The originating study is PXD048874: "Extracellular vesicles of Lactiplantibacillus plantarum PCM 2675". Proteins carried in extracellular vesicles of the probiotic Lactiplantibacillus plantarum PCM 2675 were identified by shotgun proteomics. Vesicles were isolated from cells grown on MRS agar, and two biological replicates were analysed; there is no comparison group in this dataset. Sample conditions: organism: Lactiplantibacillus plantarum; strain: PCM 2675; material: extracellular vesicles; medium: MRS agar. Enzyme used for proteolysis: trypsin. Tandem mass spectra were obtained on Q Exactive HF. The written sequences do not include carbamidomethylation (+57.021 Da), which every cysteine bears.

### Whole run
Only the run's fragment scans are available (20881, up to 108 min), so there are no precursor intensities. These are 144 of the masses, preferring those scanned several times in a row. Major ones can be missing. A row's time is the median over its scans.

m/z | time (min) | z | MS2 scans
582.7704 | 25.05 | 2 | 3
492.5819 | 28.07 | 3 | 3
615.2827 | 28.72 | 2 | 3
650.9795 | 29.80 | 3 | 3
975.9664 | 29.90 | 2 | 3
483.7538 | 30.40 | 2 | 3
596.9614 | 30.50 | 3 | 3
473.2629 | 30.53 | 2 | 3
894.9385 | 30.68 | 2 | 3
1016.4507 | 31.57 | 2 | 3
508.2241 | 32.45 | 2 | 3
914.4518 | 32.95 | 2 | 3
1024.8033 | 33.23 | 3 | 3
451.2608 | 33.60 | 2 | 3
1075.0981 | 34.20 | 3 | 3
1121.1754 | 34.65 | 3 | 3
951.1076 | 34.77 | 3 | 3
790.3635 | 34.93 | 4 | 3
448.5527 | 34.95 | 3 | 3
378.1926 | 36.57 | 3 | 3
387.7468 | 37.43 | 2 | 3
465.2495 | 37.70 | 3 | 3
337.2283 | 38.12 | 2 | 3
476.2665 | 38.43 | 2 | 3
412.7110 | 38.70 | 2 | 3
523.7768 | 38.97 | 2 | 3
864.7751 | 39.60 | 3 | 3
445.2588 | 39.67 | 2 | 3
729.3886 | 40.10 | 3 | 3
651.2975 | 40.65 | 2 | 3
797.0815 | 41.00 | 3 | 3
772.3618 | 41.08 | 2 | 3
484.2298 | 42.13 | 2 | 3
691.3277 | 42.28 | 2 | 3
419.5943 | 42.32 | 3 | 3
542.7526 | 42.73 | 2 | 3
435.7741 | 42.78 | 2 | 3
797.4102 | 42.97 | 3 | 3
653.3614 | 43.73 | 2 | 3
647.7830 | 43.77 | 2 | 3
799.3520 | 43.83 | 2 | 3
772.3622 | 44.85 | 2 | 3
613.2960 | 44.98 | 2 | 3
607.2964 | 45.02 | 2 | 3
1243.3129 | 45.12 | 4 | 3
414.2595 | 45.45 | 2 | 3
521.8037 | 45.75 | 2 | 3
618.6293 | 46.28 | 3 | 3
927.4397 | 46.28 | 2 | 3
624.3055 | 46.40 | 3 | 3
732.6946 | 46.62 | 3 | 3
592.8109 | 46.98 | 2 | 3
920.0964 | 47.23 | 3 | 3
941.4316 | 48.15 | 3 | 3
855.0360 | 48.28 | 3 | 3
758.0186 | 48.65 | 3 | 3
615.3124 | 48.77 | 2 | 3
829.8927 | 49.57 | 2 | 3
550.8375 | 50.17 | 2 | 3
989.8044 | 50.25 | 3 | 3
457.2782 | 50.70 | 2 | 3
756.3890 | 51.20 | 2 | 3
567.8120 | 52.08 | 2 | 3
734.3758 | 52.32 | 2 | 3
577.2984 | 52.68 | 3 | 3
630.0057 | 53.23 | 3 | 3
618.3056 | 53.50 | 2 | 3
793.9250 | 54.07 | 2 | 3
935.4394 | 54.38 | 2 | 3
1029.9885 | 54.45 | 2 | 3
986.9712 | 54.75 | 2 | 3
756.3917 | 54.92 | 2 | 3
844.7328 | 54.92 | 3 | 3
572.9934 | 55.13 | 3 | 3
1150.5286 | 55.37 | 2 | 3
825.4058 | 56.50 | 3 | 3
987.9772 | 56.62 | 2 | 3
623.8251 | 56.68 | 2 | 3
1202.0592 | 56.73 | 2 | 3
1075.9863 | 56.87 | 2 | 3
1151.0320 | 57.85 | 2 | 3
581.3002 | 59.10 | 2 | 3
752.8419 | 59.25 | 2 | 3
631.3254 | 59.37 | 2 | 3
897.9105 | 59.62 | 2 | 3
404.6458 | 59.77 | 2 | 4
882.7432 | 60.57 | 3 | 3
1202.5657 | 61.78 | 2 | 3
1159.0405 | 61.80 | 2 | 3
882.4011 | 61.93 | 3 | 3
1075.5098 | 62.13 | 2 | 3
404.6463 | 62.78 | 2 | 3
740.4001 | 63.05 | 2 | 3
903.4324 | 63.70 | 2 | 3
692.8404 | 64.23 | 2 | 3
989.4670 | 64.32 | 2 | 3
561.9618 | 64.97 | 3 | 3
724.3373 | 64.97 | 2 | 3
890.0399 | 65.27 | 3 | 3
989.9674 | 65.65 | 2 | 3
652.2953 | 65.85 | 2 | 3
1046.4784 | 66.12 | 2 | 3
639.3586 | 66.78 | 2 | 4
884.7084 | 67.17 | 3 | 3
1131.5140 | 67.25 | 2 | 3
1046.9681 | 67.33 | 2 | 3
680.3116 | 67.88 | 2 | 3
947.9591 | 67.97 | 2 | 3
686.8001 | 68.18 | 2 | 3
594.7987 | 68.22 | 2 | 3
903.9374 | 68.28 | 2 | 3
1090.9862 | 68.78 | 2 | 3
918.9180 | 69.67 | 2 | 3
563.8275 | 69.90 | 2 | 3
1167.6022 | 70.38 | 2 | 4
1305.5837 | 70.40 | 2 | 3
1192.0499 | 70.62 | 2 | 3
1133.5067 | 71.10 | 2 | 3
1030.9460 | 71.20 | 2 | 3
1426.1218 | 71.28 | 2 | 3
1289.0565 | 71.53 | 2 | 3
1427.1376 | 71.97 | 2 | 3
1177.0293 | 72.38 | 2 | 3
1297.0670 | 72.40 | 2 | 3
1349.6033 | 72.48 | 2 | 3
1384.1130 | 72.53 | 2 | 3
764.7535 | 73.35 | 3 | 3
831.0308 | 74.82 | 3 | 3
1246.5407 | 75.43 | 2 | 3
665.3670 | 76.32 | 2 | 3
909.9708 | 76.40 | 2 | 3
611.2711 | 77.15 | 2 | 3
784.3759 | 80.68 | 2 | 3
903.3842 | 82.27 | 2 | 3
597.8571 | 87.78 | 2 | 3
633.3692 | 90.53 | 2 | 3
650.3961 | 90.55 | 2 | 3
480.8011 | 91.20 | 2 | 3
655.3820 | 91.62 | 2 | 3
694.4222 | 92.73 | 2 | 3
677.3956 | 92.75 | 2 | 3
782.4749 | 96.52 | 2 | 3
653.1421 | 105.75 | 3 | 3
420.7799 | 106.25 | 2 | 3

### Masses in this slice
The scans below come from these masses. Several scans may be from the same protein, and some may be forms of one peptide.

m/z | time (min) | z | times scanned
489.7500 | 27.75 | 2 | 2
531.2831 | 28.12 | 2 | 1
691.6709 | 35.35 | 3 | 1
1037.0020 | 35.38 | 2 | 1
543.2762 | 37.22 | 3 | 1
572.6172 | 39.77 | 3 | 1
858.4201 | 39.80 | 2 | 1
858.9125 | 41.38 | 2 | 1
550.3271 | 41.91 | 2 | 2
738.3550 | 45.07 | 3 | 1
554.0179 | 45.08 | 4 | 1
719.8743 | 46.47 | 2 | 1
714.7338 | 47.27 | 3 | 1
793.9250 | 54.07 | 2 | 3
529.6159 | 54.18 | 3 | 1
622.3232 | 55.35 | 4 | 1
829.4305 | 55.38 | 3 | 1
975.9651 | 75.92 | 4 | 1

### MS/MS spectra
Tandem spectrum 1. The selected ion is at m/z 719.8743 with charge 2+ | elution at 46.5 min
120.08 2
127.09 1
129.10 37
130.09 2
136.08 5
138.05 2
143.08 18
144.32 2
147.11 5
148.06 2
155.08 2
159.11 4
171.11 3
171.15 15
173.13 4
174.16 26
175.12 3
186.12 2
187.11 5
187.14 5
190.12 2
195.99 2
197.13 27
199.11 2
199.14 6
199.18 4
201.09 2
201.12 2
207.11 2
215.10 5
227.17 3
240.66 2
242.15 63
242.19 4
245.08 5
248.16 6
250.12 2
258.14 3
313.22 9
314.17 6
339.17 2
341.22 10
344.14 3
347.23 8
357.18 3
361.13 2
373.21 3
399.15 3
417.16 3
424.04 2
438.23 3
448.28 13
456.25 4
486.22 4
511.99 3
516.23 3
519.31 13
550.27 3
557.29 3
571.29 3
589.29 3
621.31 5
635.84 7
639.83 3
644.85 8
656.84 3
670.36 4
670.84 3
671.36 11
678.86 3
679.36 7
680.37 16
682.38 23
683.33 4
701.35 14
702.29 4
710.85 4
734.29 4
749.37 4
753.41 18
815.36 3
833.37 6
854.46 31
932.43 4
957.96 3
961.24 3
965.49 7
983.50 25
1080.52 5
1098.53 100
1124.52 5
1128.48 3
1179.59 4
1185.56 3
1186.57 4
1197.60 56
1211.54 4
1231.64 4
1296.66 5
Proposed peptide: AAVVDETAYATVTK [firm]
Peak assignments: 1098.53 y10+, 242.15 b3+, 1197.60 y11+, 129.10 y1-H2O+, 854.46 y8+, 983.50 y9+, 682.38 y6+, 753.41 y7+, 143.08 b2+, 171.15 internal VV-CO, 519.31 y5+, 448.28 y4+, 341.22 b4+, 313.22 a4+, 347.23 y3+, 965.49 y9-H2O+, 199.14 internal VV, 248.16 y2+, 314.17 internal VVD, 147.11 y1+, 136.08 immonium Y, 215.10 internal VD, 1296.66 y12+, 187.11 internal VD-CO, 1080.52 y10-H2O+, 245.08 internal DE, 173.13 internal TV-CO, 456.25 b5+, 1179.59 y11-H2O+, 344.14 internal VDE, 417.16 internal DETA, 639.83 y12-H2O++, 438.23 b5-H2O+, 171.11 internal AV, 373.21 internal ATVT, 201.12 internal TV, 130.09 y1-NH3+

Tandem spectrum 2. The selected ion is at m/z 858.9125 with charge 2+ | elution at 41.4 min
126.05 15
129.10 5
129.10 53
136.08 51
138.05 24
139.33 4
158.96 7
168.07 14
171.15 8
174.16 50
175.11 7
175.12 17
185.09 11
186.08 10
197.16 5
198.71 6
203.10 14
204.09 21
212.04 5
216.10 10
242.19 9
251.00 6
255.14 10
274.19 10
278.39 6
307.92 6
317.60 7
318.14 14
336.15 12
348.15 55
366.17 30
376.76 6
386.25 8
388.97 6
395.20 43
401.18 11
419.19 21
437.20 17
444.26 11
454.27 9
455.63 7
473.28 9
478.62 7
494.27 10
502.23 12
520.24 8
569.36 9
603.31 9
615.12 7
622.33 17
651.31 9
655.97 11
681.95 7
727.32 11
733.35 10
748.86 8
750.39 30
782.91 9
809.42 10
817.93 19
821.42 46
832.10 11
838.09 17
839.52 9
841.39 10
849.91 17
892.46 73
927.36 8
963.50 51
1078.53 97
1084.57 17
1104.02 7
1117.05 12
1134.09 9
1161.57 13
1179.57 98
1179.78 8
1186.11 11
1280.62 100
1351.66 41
Proposed peptide: TTYATTN(deam)AAAQQVGYR [firm]
Peak assignments: 1280.62 y12+, 1179.57 y11+, 1078.53 y10+, 892.46 y8+, 348.15 b3-H2O+, 136.08 immonium Y, 963.50 y9+, 821.42 y7+, 395.20 y3+, 1351.66 y13+, 750.39 y6+, 366.17 b3+, 419.19 b4-H2O+, 849.91 precursor-H2O++, 437.20 b4+, 175.12 y1+, 622.33 y5+, 203.10 b2+, 318.14 internal TYA-H2O, 1161.57 y11-H2O+, 336.15 internal TYA, 185.09 b2-H2O+, 494.27 y4+, 520.24 b5-H2O+, 748.86 y14-H2O++, 175.11 a2+

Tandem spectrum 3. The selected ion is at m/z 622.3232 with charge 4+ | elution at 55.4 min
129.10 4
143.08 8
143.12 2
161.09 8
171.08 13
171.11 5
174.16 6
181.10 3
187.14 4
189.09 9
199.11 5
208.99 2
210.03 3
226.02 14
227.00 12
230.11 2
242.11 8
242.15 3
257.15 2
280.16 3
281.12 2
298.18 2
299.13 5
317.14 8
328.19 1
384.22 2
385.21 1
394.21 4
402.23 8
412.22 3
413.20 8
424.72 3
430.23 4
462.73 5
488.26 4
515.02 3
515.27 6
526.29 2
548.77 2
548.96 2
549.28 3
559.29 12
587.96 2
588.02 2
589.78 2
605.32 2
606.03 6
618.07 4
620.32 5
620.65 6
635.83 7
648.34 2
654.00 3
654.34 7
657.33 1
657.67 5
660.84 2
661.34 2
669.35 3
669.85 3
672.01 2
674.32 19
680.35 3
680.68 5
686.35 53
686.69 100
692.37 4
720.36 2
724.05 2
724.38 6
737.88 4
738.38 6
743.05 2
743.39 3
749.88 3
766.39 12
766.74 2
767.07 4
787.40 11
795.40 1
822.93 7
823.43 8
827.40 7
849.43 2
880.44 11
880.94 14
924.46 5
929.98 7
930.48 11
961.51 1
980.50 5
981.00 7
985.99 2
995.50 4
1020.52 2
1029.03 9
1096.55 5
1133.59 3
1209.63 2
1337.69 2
Proposed peptide: STAGLPTVDLGHQITAHIDAGAGQR [firm]
Peak assignments: 686.69 y20+++ isotope, 686.35 y20+++, 674.32 y7+, 880.94 y17++ isotope, 171.08 b2-H2O+, 766.39 y15++, 559.29 y6+, 930.48 y18++ isotope, 880.44 y17++, 787.40 y8+, 1029.03 y20++, 189.09 b2+, 161.09 a2+, 823.43 y16++ isotope, 317.14 b4+, 242.11 b3-H2O+, 413.20 internal PTVD, 402.23 a5+, 981.00 y19++ isotope, 822.93 y16++, 929.98 y18++, 738.38 y14++ isotope, 620.65 y18+++ isotope, 462.73 y9++, 980.50 y19++, 199.11 internal PT, 1096.55 y11+, 171.11 internal GL, 299.13 b4-H2O+, 620.32 y18+++, 924.46 y9+, 767.07 y23+++ isotope, 488.26 y5+, 394.21 y8++, 737.88 y14++, 618.07 precursor-NH3++++, 430.23 b5+, 995.50 y10+, 181.10 internal PT-H2O, 743.39 y22+++ isotope, 280.16 internal PTV-H2O, 412.22 b5-H2O+, 654.00 y19+++, 242.15 internal QI, 669.85 y13++ isotope, 669.35 y13++, 548.96 y16+++, 1209.63 y12+, 526.29 internal PTVDL, 766.74 y23+++, 143.12 internal GL-CO, 230.11 internal TAG, 605.32 y12++, 1337.69 y13+, 661.34 y13-NH3++ isotope, 743.05 y22+++, 724.05 y21+++, 660.84 y13-NH3++, 548.77 y11++, 298.18 internal PTV, 1020.52 y20-NH3++, 328.19 internal VDL, 385.21 internal VDLG

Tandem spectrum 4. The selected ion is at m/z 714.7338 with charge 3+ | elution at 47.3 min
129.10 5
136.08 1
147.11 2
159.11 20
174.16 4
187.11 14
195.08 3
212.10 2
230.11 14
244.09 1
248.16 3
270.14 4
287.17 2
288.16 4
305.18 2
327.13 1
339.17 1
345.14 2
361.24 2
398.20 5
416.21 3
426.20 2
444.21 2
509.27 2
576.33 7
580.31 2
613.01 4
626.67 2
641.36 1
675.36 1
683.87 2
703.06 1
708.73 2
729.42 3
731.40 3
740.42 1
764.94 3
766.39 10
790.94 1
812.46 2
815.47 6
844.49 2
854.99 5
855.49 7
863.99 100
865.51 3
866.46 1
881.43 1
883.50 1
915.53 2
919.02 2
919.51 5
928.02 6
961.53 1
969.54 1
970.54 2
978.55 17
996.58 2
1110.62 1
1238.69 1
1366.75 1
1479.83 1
Proposed peptide: SVTQPTATTRLAALNQQLTK [firm]
Peak assignments: 863.99 y16++, 159.11 a2+, 978.55 y18++, 230.11 internal TQ, 187.11 b2+, 855.49 y16-NH3++, 928.02 y17++, 815.47 y15++, 129.10 y1-H2O+, 919.51 y17-NH3++, 854.99 y16-H2O++, 398.20 b4-H2O+, 288.16 b3+, 270.14 b3-H2O+, 764.94 y14++, 731.40 y6+, 729.42 y13++, 416.21 b4+, 248.16 y2+, 915.53 y8+, 212.10 internal TQ-H2O, 844.49 y7+, 147.11 y1+, 708.73 precursor-H2O+++, 919.02 y17-H2O++, 361.24 y3+, 969.54 y9-NH3+

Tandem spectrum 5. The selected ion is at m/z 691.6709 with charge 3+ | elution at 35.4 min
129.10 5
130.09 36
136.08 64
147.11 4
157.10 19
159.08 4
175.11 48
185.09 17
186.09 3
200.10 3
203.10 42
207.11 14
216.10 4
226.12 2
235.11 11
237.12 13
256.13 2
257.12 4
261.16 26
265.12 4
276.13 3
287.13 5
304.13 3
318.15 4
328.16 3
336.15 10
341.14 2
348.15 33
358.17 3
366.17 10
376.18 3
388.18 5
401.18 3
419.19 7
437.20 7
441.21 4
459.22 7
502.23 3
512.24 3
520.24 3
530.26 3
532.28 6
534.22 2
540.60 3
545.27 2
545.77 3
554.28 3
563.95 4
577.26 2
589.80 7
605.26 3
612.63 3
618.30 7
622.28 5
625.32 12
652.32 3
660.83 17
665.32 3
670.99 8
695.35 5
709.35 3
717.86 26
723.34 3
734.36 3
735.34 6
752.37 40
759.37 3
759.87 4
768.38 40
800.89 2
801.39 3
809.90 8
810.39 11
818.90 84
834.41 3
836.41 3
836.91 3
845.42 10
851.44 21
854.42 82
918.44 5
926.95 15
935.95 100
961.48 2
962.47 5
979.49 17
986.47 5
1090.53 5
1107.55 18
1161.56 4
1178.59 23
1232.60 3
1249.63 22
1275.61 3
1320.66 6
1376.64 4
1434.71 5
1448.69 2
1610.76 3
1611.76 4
Compared with scan 2, this peptide measures about 356.18 Da heavier. Recurring here: that scan's b2+, b3+ and b4+. Moved by the same mass: scan 2's y10+ to 1434.71 (y13+ here).
Proposed peptide: TTYATTNAAAQQVGYRDNK [firm]
Peak assignments: 935.95 y17++, 818.90 y15++, 854.42 y16++, 136.08 immonium Y, 175.11 a2+, 203.10 b2+, 752.37 y6+, 768.38 y14++, 130.09 y1-NH3+, 348.15 b3-H2O+, 261.16 y2+, 717.86 y13++, 1178.59 y10+, 1249.63 y11+, 851.44 y7+, 157.10 internal VG, 1107.55 y9+, 979.49 y8+, 185.09 b2-H2O+, 660.83 y12++, 926.95 y17-H2O++, 207.11 internal YA-CO, 237.12 internal TY-CO, 625.32 y11++, 235.11 internal YA, 810.39 y15-NH3++, 336.15 internal TYA, 845.42 y16-H2O++, 366.17 b3+, 809.90 y15-H2O++, 589.80 y10++, 419.19 b4-H2O+, 437.20 b4+, 1320.66 y12+, 532.28 y4+, 129.10 y1-H2O+, 695.35 y5+, 1090.53 y9-NH3+, 388.18 internal ATTN, 986.47 y18++, 287.13 internal TNA, 1434.71 y13+, 962.47 y8-NH3+, 216.10 internal TN, 759.87 y14-NH3++, 257.12 internal QQ, 265.12 internal TY, 318.15 internal TYA-H2O, 1161.56 y10-NH3+, 147.11 y1+, 709.35 y13-NH3++, 554.28 y9++, 834.41 y7-NH3+, 376.18 y3+, 545.77 y9-NH3++, 358.17 y3-H2O+, 328.16 internal AQQ, 200.10 internal AQ, 734.36 y6-H2O+, 759.37 y14-H2O++, 652.32 y12-NH3++, 520.24 b5-H2O+, 186.09 internal NA, 1232.60 y11-NH3+, 961.48 y8-H2O+, 545.27 y9-H2O++

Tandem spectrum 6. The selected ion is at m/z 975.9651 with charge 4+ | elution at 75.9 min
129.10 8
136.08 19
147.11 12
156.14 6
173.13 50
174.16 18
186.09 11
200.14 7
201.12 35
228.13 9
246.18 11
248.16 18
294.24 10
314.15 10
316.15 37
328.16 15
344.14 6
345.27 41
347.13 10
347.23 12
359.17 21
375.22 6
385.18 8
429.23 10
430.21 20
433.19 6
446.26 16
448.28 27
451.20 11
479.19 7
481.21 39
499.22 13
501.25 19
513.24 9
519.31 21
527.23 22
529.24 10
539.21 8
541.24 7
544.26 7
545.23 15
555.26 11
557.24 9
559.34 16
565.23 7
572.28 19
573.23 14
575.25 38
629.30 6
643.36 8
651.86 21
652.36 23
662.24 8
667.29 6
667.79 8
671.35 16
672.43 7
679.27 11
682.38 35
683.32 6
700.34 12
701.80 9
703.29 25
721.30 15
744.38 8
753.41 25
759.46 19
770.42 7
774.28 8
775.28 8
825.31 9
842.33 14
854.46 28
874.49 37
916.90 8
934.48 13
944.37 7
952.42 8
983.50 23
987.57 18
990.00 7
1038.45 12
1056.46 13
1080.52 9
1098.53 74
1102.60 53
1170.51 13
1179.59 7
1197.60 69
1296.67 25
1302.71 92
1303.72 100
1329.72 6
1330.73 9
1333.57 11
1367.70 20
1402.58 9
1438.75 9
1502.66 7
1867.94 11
Proposed peptide: YSGDAANYTINYSVGQQAQPFNAAAVVDETAYATVTK with an M+2 precursor [good]
Peak assignments: 1098.53 y10+, 1197.60 y11+, 682.38 y6+, 854.46 y8+, 448.28 y4+, 753.41 y7+, 1296.67 y12+, 983.50 y9+, 359.17 internal PFN, 519.31 y5+, 1367.70 y13+, 430.21 internal PFNA, 501.25 internal PFNAA, 572.28 internal PFNAAA, 136.08 immonium Y, 248.16 y2+, 328.16 internal QQA, 842.33 b8+, 1170.51 b11+, 1056.46 b10+, 934.48 y18++, 147.11 y1+, 1038.45 b10-H2O+, 347.23 y3+, 679.27 b7+, 1867.94 y18+, 1333.57 b12+, 314.15 internal GQQ, 1080.52 y10-H2O+, 1402.58 b13-H2O+, 825.31 b8-NH3+, 1438.75 y14+, 385.18 internal GQQA, 662.24 b7-NH3+, 129.10 y1-H2O+, 990.00 y19-NH3++, 565.23 b6+, 1179.59 y11-H2O+, 344.14 internal VDE

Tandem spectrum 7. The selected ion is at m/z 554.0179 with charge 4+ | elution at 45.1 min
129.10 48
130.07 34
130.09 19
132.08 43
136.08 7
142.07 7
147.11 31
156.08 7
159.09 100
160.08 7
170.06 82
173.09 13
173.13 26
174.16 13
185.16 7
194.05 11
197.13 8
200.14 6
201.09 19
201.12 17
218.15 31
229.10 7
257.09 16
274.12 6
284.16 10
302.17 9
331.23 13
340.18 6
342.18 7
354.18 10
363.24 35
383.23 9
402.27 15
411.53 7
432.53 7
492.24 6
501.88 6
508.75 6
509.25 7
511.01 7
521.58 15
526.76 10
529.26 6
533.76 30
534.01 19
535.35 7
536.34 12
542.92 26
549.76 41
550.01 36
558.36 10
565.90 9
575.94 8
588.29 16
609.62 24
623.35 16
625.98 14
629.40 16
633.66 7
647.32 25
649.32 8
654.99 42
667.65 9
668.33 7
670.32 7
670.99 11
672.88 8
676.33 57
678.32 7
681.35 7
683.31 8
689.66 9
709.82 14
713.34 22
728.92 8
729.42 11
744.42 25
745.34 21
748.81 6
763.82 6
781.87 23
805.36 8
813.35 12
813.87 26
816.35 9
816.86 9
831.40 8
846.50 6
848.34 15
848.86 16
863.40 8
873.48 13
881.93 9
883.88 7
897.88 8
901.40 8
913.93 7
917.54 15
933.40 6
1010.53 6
Proposed peptide: WSLTVHANM(ox)M(ox)HEDAGVALAK [firm]
Peak assignments: 159.09 immonium W, 676.33 y19+++, 129.10 y1-H2O+, 549.76 precursor-NH3++++, 550.01 precursor-NH3++++ isotope, 218.15 y2+, 147.11 y1+, 813.87 y15++, 542.92 y15+++, 647.32 y18+++, 744.42 y8+, 609.62 y17+++, 781.87 y15-CH4SO++, 713.34 y14-CH4SO++, 745.34 y14++, 130.09 y1-NH3+, 201.12 y2-NH3+, 629.40 y7+, 848.34 b15-NH3++, 402.27 y4+, 709.82 y13++, 331.23 y3+, 558.36 y6+, 284.16 internal SLT-H2O, 881.93 y17-CH4SO++, 302.17 internal SLT, 831.40 y16-CH4SO++, 575.94 y16+++, 805.36 y15-NH3++, 897.88 b16-NH3++, 863.40 y16++, 913.93 y17++, 933.40 b17-NH3++, 1010.53 y10+, 274.12 b2+, 200.14 y2-H2O+

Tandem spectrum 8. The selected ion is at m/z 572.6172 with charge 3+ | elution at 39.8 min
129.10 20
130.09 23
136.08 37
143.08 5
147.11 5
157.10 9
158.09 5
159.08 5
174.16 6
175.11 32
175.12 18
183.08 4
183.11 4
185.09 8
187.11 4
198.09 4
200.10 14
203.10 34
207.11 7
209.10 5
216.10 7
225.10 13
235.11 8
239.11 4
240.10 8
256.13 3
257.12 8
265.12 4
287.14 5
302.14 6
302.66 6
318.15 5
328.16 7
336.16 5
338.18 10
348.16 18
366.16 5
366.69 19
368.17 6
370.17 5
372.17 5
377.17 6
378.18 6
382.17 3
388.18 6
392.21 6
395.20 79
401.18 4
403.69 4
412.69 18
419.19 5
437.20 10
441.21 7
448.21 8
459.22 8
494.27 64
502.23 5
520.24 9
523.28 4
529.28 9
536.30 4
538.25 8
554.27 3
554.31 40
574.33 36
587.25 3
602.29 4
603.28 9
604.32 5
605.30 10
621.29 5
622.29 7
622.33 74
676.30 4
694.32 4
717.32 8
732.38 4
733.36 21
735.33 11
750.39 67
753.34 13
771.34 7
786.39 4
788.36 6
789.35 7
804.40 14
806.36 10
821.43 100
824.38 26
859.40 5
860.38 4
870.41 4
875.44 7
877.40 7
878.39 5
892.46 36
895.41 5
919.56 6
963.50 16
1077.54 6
Compared with scan 2, this peptide measures about 0.98 Da lighter. The peaks in common include scan 2's y1+, y3+, y4+, y5+, y6+, y7+, y8+ and y9+. Moved by the same mass: that scan's y10+ to 1077.54.
Proposed peptide: TTYATTNAAAQQVGYR [firm]
Peak assignments: 821.43 y7+, 395.20 y3+, 622.33 y5+, 750.39 y6+, 494.27 y4+, 136.08 immonium Y, 892.46 y8+, 203.10 b2+, 175.11 a2+, 824.38 b8+, 733.36 y6-NH3+, 129.10 internal VG-CO, 175.12 y1+, 348.16 b3-H2O+, 963.50 y9+, 804.40 y7-NH3+, 200.10 internal AQ, 753.34 b7+, 735.33 b7-H2O+, 437.20 b4+, 338.18 y2+, 806.36 b8-H2O+, 605.30 y5-NH3+, 157.10 internal VG, 520.24 b5-H2O+, 257.12 internal QQ, 235.11 internal YA, 185.09 b2-H2O+, 538.25 b5+, 216.10 internal TN, 207.11 internal YA-CO, 875.44 y8-NH3+, 328.16 internal AQQ, 877.40 b9-H2O+, 378.18 y3-NH3+, 1077.54 y10+, 388.18 internal ATTN, 419.19 b4-H2O+, 287.14 internal TNA, 158.09 y1-NH3+, 366.16 b3+, 621.29 b6-H2O+, 336.16 internal TYA, 143.08 internal AA, 318.15 internal TYA-H2O, 878.39 b9-NH3+, 895.41 b9+, 198.09 internal TN-H2O, 265.12 internal TY

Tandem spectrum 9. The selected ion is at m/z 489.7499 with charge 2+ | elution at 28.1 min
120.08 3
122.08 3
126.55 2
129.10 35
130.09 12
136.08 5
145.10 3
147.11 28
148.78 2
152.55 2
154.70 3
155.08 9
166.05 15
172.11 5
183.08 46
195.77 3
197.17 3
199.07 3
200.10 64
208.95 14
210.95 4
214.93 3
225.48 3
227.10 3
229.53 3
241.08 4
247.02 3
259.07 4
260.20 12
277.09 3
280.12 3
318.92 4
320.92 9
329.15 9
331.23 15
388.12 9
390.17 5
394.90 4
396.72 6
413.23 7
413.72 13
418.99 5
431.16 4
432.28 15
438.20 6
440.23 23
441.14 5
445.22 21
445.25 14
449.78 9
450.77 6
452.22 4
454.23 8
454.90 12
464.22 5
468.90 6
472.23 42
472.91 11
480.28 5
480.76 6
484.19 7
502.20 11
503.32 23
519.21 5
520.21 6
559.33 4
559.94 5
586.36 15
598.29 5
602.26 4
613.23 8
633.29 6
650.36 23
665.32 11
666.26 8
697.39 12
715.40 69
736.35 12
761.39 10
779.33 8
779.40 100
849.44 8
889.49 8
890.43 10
Proposed peptide: AQEM(ox)ATAIK [firm]
Peak assignments: 779.40 y7+, 715.40 y7-CH4SO+, 200.10 b2+, 183.08 b2-NH3+, 129.10 y1-H2O+, 147.11 y1+, 650.36 y6+, 503.32 y5+, 445.22 y8-H2O++, 586.36 y6-CH4SO+, 331.23 y3+, 432.28 y4+, 130.09 y1-NH3+, 260.20 y2+, 890.43 y8-NH3+, 761.39 y7-H2O+, 329.15 b3+, 454.23 y8++, 172.11 a2+, 259.07 internal EM(ox)-H2O, 277.09 internal EM(ox)

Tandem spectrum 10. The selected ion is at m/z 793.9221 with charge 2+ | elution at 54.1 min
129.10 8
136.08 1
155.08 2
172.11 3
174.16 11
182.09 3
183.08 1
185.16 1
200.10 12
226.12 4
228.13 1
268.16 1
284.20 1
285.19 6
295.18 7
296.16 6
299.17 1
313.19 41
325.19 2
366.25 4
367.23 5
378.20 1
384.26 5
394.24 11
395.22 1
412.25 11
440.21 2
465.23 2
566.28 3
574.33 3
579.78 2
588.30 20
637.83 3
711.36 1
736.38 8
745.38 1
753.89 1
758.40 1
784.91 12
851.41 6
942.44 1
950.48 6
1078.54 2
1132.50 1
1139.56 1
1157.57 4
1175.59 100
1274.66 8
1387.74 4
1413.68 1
Proposed peptide: QALVPQVDGLTSGSSK [firm]
Peak assignments: 1175.59 y12+, 313.19 b3+, 588.30 y12++, 200.10 b2+, 784.91 precursor-H2O++, 412.25 b4+, 394.24 b4-H2O+, 129.10 y1-H2O+, 736.38 y8+, 1274.66 y13+, 295.18 b3-H2O+, 851.41 y9+, 950.48 y10+, 285.19 a3+, 296.16 b3-NH3+, 384.26 a4+, 1157.57 y12-H2O+, 226.12 internal PQ, 1387.74 y14+, 566.28 y6+, 172.11 a2+, 182.09 b2-H2O+, 637.83 y13++, 1078.54 y11+, 325.19 internal VPQ, 440.21 internal PQVD, 465.23 y5+, 579.78 y12-NH3++, 395.22 b4-NH3+, 183.08 b2-NH3+, 228.13 internal QV, 284.20 internal ALV, 378.20 y4+

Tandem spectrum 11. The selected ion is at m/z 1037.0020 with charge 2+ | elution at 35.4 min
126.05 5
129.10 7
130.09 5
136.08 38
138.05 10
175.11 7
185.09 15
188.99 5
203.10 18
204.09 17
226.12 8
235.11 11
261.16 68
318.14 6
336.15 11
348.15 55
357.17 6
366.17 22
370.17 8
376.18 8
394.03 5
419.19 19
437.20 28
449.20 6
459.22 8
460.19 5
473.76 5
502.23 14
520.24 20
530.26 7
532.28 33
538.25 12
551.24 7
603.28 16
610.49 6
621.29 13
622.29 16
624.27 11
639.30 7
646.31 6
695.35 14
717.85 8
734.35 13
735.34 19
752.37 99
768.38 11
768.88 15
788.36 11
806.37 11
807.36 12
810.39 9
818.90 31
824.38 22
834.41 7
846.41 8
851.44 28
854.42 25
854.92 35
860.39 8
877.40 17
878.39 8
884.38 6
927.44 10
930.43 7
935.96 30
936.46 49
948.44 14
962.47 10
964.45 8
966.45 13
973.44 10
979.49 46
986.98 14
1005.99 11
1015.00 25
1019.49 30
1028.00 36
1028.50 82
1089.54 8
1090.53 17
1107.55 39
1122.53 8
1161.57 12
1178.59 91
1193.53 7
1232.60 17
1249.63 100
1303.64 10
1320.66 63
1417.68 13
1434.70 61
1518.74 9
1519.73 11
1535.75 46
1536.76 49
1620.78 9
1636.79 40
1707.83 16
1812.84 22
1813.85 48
The same neutral mass as scan 5, at another charge and at about the same time. Shared peaks include scan 5's y11+, y12+, y13+, y13++, y14++, y15++, y16++ and y17++.
Proposed peptide: TTYATTNAAAQQVGYRDNK [firm]
Peak assignments: 1249.63 y11+, 752.37 y6+, 1178.59 y10+, 1028.50 precursor-NH3++, 261.16 y2+, 1320.66 y12+, 1434.70 y13+, 348.15 b3-H2O+, 936.46 y17++ isotope, 1536.76 y14+ isotope, 1813.85 b17+ isotope, 979.49 y8+, 1535.75 y14+, 1636.79 y15+, 1107.55 y9+, 136.08 immonium Y, 1028.00 precursor-H2O++, 854.92 y16++ isotope, 532.28 y4+, 818.90 y15++, 935.96 y17++, 437.20 b4+, 851.44 y7+, 854.42 y16++, 366.17 b3+, 1812.84 b17+, 824.38 b8+, 520.24 b5-H2O+, 419.19 b4-H2O+, 735.34 b7-H2O+, 203.10 b2+, 877.40 b9-H2O+, 1090.53 y9-NH3+, 1232.60 y11-NH3+, 1707.83 y16+, 768.88 y14++ isotope, 185.09 b2-H2O+, 948.44 b10-H2O+, 695.35 y5+, 621.29 b6-H2O+, 966.45 b10+, 1417.68 y13-NH3+, 734.35 y6-H2O+, 1161.57 y10-NH3+, 538.25 b5+, 807.36 b8-NH3+, 235.11 internal YA, 768.38 y14++, 1519.73 y14-NH3+ isotope, 336.15 internal TYA, 806.37 b8-H2O+, 1303.64 b13-H2O+, 962.47 y8-NH3+, 927.44 y17-NH3++, 810.39 y15-NH3++, 1518.74 y14-NH3+, 717.85 y13++, 376.18 y3+, 1089.54 y9-H2O+, 878.39 b9-NH3+, 175.11 a2+, 129.10 y1-H2O+, 834.41 y7-NH3+, 318.14 internal TYA-H2O, 130.09 y1-NH3+

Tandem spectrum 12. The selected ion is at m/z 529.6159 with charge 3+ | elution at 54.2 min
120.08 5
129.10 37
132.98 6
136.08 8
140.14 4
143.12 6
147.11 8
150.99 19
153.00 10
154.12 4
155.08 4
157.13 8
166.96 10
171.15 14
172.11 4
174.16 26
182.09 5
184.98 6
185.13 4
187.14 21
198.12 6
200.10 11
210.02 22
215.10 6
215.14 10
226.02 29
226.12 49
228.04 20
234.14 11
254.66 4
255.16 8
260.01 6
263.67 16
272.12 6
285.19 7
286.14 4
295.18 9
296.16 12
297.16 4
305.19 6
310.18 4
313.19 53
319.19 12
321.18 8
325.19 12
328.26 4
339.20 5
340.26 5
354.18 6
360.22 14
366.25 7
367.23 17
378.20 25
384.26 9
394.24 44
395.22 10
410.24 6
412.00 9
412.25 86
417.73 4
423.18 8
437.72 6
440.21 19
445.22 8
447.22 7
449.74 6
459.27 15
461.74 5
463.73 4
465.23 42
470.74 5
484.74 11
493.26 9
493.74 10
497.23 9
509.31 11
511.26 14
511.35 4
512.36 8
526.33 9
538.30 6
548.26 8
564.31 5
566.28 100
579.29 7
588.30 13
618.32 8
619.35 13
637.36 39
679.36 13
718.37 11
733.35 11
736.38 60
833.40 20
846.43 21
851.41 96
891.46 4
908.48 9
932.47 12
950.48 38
Same neutral mass as scan 10, at another charge and at about the same time. Shared peaks include that scan's b4+, y4+, y5+, y6+, y8+, y9+, y10+ and y12++.
Proposed peptide: QALVPQVDGLTSGSSK [firm]
Peak assignments: 566.28 y6+, 851.41 y9+, 412.25 b4+, 736.38 y8+, 313.19 b3+, 226.12 internal PQ, 394.24 b4-H2O+, 465.23 y5+, 637.36 b6+, 950.48 y10+, 129.10 y1-H2O+, 378.20 y4+, 187.14 internal LT-CO, 833.40 y9-H2O+, 440.21 internal PQVD, 619.35 b6-H2O+, 679.36 y7+, 588.30 y12++, 932.47 y10-H2O+, 325.19 internal VPQ, 296.16 b3-NH3+, 200.10 b2+, 234.14 y2+, 718.37 y8-H2O+, 509.31 b5+, 395.22 b4-NH3+, 215.14 internal LT, 384.26 a4+, 908.48 b9+, 295.18 b3-H2O+, 497.23 internal PQVDG, 157.13 internal AL-CO, 548.26 y6-H2O+, 321.18 y3+, 147.11 y1+, 285.19 a3+, 447.22 y5-H2O+, 579.29 y12-H2O++, 215.10 internal VD, 198.12 internal PQ-CO, 272.12 internal VDG, 182.09 b2-H2O+, 172.11 a2+, 286.14 internal DGL, 185.13 internal AL

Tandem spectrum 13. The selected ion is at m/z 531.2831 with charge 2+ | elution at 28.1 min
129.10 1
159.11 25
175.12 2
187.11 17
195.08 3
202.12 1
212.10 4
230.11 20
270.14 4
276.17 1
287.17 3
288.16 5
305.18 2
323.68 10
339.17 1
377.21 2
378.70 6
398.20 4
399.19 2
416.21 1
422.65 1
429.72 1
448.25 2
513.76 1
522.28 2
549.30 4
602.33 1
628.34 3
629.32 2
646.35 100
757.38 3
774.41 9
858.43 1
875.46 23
Against scan 4, the neutral mass is about 1080.63 Da lighter. Shared peaks include scan 4's b2+, b3+ and b4+. Moved by the same mass, divided by the ion's charge: scan 4's y16++ to 323.68 (y6++ here).
Proposed peptide: SVTQPTATTR [firm]
Peak assignments: 646.35 y6+, 159.11 a2+, 875.46 y8+, 230.11 internal TQ, 187.11 b2+, 323.68 y6++, 774.41 y7+, 378.70 y7-H2O++, 288.16 b3+, 270.14 b3-H2O+, 549.30 y5+, 212.10 internal TQ-H2O, 398.20 b4-H2O+, 628.34 y6-H2O+, 757.38 y7-NH3+, 448.25 y4+, 377.21 y3+, 175.12 y1+, 522.28 precursor-H2O++, 629.32 y6-NH3+, 429.72 y8-NH3++, 416.21 b4+, 202.12 internal TQ-CO, 858.43 y8-NH3+, 276.17 y2+

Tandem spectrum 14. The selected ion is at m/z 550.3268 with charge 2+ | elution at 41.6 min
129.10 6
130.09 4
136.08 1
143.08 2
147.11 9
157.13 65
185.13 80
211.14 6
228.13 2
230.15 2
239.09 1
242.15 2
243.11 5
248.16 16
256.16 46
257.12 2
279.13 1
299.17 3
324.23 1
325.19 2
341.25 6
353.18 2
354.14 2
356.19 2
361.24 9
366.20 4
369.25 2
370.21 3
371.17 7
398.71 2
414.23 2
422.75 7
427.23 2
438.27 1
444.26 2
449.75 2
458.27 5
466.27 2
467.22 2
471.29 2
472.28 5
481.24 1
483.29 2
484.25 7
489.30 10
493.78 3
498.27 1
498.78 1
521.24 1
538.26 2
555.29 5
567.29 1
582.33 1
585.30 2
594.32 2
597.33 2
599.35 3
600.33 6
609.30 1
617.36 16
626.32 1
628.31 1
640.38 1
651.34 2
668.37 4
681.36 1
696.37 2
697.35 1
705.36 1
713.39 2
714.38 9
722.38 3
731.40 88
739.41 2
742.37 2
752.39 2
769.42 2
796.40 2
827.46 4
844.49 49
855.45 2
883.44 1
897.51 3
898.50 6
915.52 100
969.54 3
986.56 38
Compared with scan 4, the neutral mass is about 1042.54 Da lighter. Recurring here: scan 4's y1+, y2+, y3+, y6+, y7+ and y8+.
Proposed peptide: LAALNQQLTK [firm]
Peak assignments: 915.52 y8+, 731.40 y6+, 185.13 b2+, 157.13 a2+, 844.49 y7+, 256.16 b3+, 986.56 y9+, 248.16 y2+, 617.36 y5+, 489.30 y4+, 361.24 y3+, 714.38 y6-NH3+, 147.11 y1+, 371.17 internal NQQ, 422.75 y7++, 484.25 internal LNQQ, 341.25 a4+, 129.10 y1-H2O+, 898.50 y8-NH3+, 600.33 y5-NH3+, 243.11 internal NQ, 458.27 y8++, 472.28 y4-NH3+, 827.46 y7-NH3+, 366.20 y6++, 130.09 y1-NH3+, 299.17 internal ALN, 370.21 internal QQL, 969.54 y9-NH3+, 493.78 y9++, 599.35 y5-H2O+, 722.38 b7-NH3+, 897.51 y8-H2O+, 471.29 y4-H2O+, 228.13 internal LN, 143.08 internal AA, 427.23 internal ALNQ, 257.12 internal QQ, 739.41 b7+, 414.23 y7-NH3++, 230.15 y2-H2O+, 369.25 b4+, 594.32 b6-NH3+, 449.75 y8-NH3++, 713.39 y6-H2O+, 483.29 b5+, 356.19 internal LNQ, 242.15 internal QL, 466.27 b5-NH3+

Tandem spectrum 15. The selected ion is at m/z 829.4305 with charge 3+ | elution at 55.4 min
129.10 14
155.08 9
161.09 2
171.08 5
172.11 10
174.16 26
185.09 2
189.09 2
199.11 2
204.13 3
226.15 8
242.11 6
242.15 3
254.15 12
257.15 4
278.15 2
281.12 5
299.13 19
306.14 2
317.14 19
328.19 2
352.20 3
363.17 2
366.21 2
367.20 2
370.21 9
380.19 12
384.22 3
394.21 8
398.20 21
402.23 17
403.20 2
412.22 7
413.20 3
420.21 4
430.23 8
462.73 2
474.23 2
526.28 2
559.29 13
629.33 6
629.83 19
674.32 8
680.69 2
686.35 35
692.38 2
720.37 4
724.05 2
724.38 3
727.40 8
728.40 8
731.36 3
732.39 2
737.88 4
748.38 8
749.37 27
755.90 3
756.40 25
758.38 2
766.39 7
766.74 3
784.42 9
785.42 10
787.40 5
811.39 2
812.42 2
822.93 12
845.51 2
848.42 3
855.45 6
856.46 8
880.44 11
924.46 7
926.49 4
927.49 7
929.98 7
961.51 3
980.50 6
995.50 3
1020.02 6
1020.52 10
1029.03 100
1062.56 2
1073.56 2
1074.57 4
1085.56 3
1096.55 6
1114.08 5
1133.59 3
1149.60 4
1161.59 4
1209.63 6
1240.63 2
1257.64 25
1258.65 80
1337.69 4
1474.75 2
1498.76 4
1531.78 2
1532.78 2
Same neutral mass as scan 3, at another charge and at about the same time. The peaks in common include that scan's y14++, y15++, y16++, y17++, y18++, y19++, y20++ and y23+++.
Proposed peptide: STAGLPTVDLGHQITAHIDAGAGQR [firm]
Peak assignments: 1029.03 y20++, 299.13 b4-H2O+, 317.14 b4+, 402.23 a5+, 559.29 y6+, 822.93 y16++, 880.44 y17++, 1020.52 y20-NH3++, 430.23 b5+, 394.21 y8++, 727.40 b8+, 674.32 y7+, 412.22 b5-H2O+, 766.39 y15++, 929.98 y18++, 924.46 y9+, 1096.55 y11+, 242.11 b3-H2O+, 1209.63 y12+, 980.50 y19++, 1114.08 y22++, 787.40 y8+, 171.08 b2-H2O+, 1337.69 y13+, 737.88 y14++, 766.74 y23+++, 242.15 internal AGL, 413.20 internal PTVD, 1085.56 y21++, 995.50 y10+, 1532.78 y15+ isotope, 328.19 internal VDL, 1474.75 y14+, 462.73 y9++, 189.09 b2+, 1531.78 y15+, 161.09 a2+, 526.28 internal PTVDL

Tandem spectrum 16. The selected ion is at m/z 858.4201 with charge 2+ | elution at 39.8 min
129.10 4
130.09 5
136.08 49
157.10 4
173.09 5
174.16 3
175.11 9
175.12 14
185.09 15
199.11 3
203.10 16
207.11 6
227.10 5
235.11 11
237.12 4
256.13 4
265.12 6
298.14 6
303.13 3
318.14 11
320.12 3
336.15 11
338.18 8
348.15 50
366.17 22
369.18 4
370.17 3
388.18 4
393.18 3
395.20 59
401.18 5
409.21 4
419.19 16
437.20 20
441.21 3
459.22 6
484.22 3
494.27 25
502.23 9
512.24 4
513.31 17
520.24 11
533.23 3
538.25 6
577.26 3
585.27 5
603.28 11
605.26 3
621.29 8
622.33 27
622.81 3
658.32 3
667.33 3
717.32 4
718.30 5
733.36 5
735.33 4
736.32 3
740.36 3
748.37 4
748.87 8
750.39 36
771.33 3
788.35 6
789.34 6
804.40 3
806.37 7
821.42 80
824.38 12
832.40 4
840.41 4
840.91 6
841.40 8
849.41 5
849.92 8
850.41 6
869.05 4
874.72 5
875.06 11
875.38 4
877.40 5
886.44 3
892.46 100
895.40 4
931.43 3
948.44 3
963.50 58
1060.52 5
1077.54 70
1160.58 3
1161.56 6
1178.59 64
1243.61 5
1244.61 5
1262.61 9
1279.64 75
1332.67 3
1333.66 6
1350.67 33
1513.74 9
The same neutral mass as scan 8, at another charge and at about the same time. Shared peaks include scan 8's y3+, y4+, y5+, y6+, y7+, y8+, y9+ and y10+.
Proposed peptide: TTYATTNAAAQQVGYR [firm]
Peak assignments: 892.46 y8+, 821.42 y7+, 1279.64 y12+, 1077.54 y10+, 1178.59 y11+, 395.20 y3+, 963.50 y9+, 348.15 b3-H2O+, 136.08 immonium Y, 750.39 y6+, 1350.67 y13+, 622.33 y5+, 494.27 y4+, 366.17 b3+, 437.20 b4+, 203.10 b2+, 419.19 b4-H2O+, 185.09 b2-H2O+, 175.12 y1+, 824.38 b8+, 336.15 internal TYA, 520.24 b5-H2O+, 318.14 internal TYA-H2O, 235.11 internal YA, 1262.61 y12-NH3+, 175.11 a2+, 1513.74 y14+, 849.92 precursor-H2O++ isotope, 338.18 y2+, 748.87 y14-NH3++, 621.29 b6-H2O+, 806.37 b8-H2O+, 265.12 internal TY, 1161.56 y11-NH3+, 538.25 b5+, 1333.66 y13-NH3+, 207.11 internal YA-CO, 1060.52 y10-NH3+, 877.40 b9-H2O+, 849.41 precursor-H2O++, 173.09 internal AT, 733.36 y6-NH3+, 237.12 internal TY-CO, 129.10 internal VG-CO, 895.40 b9+, 748.37 y14-H2O++, 388.18 internal ATTN, 735.33 b7-H2O+, 409.21 a4+, 157.10 internal VG, 948.44 b10-H2O+, 736.32 b7-NH3+, 667.33 y13-NH3++, 1332.67 y13-H2O+, 804.40 y7-NH3+, 1160.58 y11-H2O+

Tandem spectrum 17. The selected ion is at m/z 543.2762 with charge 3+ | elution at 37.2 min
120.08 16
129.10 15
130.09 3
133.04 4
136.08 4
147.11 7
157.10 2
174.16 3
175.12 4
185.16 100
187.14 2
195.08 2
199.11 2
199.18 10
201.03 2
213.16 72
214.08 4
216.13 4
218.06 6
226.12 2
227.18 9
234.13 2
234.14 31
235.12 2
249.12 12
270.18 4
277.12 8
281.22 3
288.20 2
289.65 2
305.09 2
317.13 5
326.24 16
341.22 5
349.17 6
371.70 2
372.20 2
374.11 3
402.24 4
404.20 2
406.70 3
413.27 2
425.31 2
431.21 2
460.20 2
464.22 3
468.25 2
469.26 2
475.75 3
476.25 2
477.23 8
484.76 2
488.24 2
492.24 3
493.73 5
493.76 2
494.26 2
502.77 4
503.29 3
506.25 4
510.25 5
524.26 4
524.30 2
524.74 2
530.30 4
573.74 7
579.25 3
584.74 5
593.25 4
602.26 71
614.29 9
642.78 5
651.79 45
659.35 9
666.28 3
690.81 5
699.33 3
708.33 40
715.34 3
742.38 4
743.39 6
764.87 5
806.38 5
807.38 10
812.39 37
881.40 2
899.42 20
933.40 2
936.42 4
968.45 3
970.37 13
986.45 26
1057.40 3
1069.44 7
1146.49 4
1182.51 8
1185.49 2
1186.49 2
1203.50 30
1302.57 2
Proposed peptide: VLLVGCSSPTHQDSK [firm]
Peak assignments: 185.16 a2+, 213.16 b2+, 602.26 y11++, 651.79 y12++, 708.33 y13++, 812.39 y7+, 234.14 y2+, 1203.50 y11+, 986.45 y9+, 899.42 y8+, 326.24 b3+, 129.10 y1-H2O+, 199.18 internal LL-CO, 614.29 y5+, 227.18 internal LL, 477.23 y4+, 573.74 y10++, 147.11 y1+, 218.06 internal GC, 349.17 y3+, 642.78 y12-H2O++, 510.25 y14+++, 317.13 internal VGC, 493.73 y9++, 764.87 y14++, 133.04 immonium C(cam), 216.13 y2-H2O+, 1146.49 y10+, 593.25 y11-H2O++, 270.18 internal LVG, 130.09 y1-NH3+, 579.25 internal PTHQD, 666.28 internal PTHQDS, 406.70 y7++, 464.22 internal PTHQ, 968.45 y9-H2O+, 699.33 y13-H2O++, 715.34 y6+, 1186.49 y11-H2O+ isotope, 305.09 internal GCS, 157.10 internal VG, 1185.49 y11-H2O+, 460.20 y4-NH3+, 1302.57 y12+, 199.11 internal PT, 881.40 y8-H2O+, 425.31 b4+

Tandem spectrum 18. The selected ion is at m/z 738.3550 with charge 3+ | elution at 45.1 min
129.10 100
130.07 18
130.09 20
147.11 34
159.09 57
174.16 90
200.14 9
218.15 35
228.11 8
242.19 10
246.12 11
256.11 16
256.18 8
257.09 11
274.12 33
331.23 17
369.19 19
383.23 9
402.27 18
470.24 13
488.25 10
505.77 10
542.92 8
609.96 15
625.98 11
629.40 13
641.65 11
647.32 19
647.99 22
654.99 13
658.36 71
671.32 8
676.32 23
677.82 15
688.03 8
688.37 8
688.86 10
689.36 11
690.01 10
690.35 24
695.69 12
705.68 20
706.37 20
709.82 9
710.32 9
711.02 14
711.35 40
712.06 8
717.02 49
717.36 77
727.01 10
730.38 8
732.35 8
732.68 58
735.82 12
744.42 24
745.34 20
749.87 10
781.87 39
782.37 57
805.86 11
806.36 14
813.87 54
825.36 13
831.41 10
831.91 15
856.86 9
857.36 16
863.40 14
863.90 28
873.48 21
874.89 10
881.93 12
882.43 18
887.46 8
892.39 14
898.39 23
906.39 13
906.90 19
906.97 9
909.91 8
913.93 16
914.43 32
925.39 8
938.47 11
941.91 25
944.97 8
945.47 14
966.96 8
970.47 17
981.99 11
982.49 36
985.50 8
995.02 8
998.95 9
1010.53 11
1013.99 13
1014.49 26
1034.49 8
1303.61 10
Same neutral mass as scan 7, in a different charge state and at about the same time. The peaks in common include that scan's y10+, y13++, y14++, y15++, y16++, y17++, y18+++ and y19+++.
Proposed peptide: WSLTVHANM(ox)M(ox)HEDAGVALAK [firm]
Peak assignments: 129.10 y1-H2O+, 717.36 precursor-CH4SO+++ isotope, 732.68 precursor-NH3+++, 159.09 immonium W, 782.37 y15-CH4SO++ isotope, 813.87 y15++, 717.02 precursor-CH4SO+++, 781.87 y15-CH4SO++, 218.15 y2+, 147.11 y1+, 274.12 b2+, 914.43 y17++ isotope, 863.90 y16++ isotope, 1014.49 y19++ isotope, 941.91 b17++, 744.42 y8+, 676.32 y19+++, 706.37 b6-H2O+, 130.09 y1-NH3+, 745.34 y14++, 369.19 b3-H2O+, 906.90 b16++ isotope, 647.32 y18+++, 402.27 y4+, 882.43 y17-CH4SO++ isotope, 331.23 y3+, 970.47 y18++, 256.11 b2-H2O+, 913.93 y17++, 857.36 b15++ isotope, 677.82 y13-CH4SO++, 831.91 y16-CH4SO++ isotope, 863.40 y16++, 1013.99 y19++, 906.39 b16++, 629.40 y7+, 470.24 b4-H2O+, 881.93 y17-CH4SO++, 246.12 a2+, 1010.53 y10+, 981.99 y19-CH4SO++, 938.47 y18-CH4SO++, 488.25 b4+, 831.41 y16-CH4SO++, 505.77 y10++, 710.32 y13++ isotope, 856.86 b15++, 200.14 y2-H2O+, 709.82 y13++, 732.35 precursor-H2O+++

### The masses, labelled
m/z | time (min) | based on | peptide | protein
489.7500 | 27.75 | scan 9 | AQEM(ox)ATAIK | Lipoprotein (A0AAX1K6G8)
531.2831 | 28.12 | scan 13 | SVTQPTATTR | Lipoprotein (A0AAX1K6G8)
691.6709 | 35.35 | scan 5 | TTYATTNAAAQQVGYRDNK | Lipoprotein (A0AAX1K6G8)
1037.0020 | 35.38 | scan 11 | TTYATTNAAAQQVGYRDNK | Lipoprotein (A0AAX1K6G8)
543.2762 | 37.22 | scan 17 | VLLVGCSSPTHQDSK | Lipoprotein (A0AAX1K6G8)
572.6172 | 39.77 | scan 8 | TTYATTNAAAQQVGYR | Lipoprotein (A0AAX1K6G8)
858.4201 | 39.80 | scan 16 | TTYATTNAAAQQVGYR | Lipoprotein (A0AAX1K6G8)
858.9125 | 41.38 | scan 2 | TTYATTN(deam)AAAQQVGYR | Lipoprotein (A0AAX1K6G8)
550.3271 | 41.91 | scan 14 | LAALNQQLTK | Lipoprotein (A0AAX1K6G8)
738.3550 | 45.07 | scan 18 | WSLTVHANM(ox)M(ox)HEDAGVALAK | Lipoprotein (A0AAX1K6G8)
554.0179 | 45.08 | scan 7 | WSLTVHANM(ox)M(ox)HEDAGVALAK | Lipoprotein (A0AAX1K6G8)
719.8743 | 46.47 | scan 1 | AAVVDETAYATVTK | Lipoprotein (A0AAX1K6G8)
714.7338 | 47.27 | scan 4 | SVTQPTATTRLAALNQQLTK | Lipoprotein (A0AAX1K6G8)
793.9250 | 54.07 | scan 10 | QALVPQVDGLTSGSSK | Lipoprotein (A0AAX1K6G8)
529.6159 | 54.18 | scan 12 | QALVPQVDGLTSGSSK | Lipoprotein (A0AAX1K6G8)
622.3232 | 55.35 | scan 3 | STAGLPTVDLGHQITAHIDAGAGQR | Lipoprotein (A0AAX1K6G8)
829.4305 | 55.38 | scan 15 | STAGLPTVDLGHQITAHIDAGAGQR | Lipoprotein (A0AAX1K6G8)
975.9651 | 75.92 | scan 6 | YSGDAANYTINYSVGQQAQPFNAAAVVDETAYATVTK with an M+2 precursor | Lipoprotein (A0AAX1K6G8)

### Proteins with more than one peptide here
- Scans 1, 2, 3, 4, 5, 6, 7, 8, 9, 10, 11, 12, 13, 14, 15, 16, 17 and 18: 12 peptides of Lipoprotein (JH395_07615, A0AAX1K6G8, Lactiplantibacillus plantarum). These scans cover residues 13-27, 79-98, 103-118, 123-203, 212-231 and 280-288 of its 294 residues.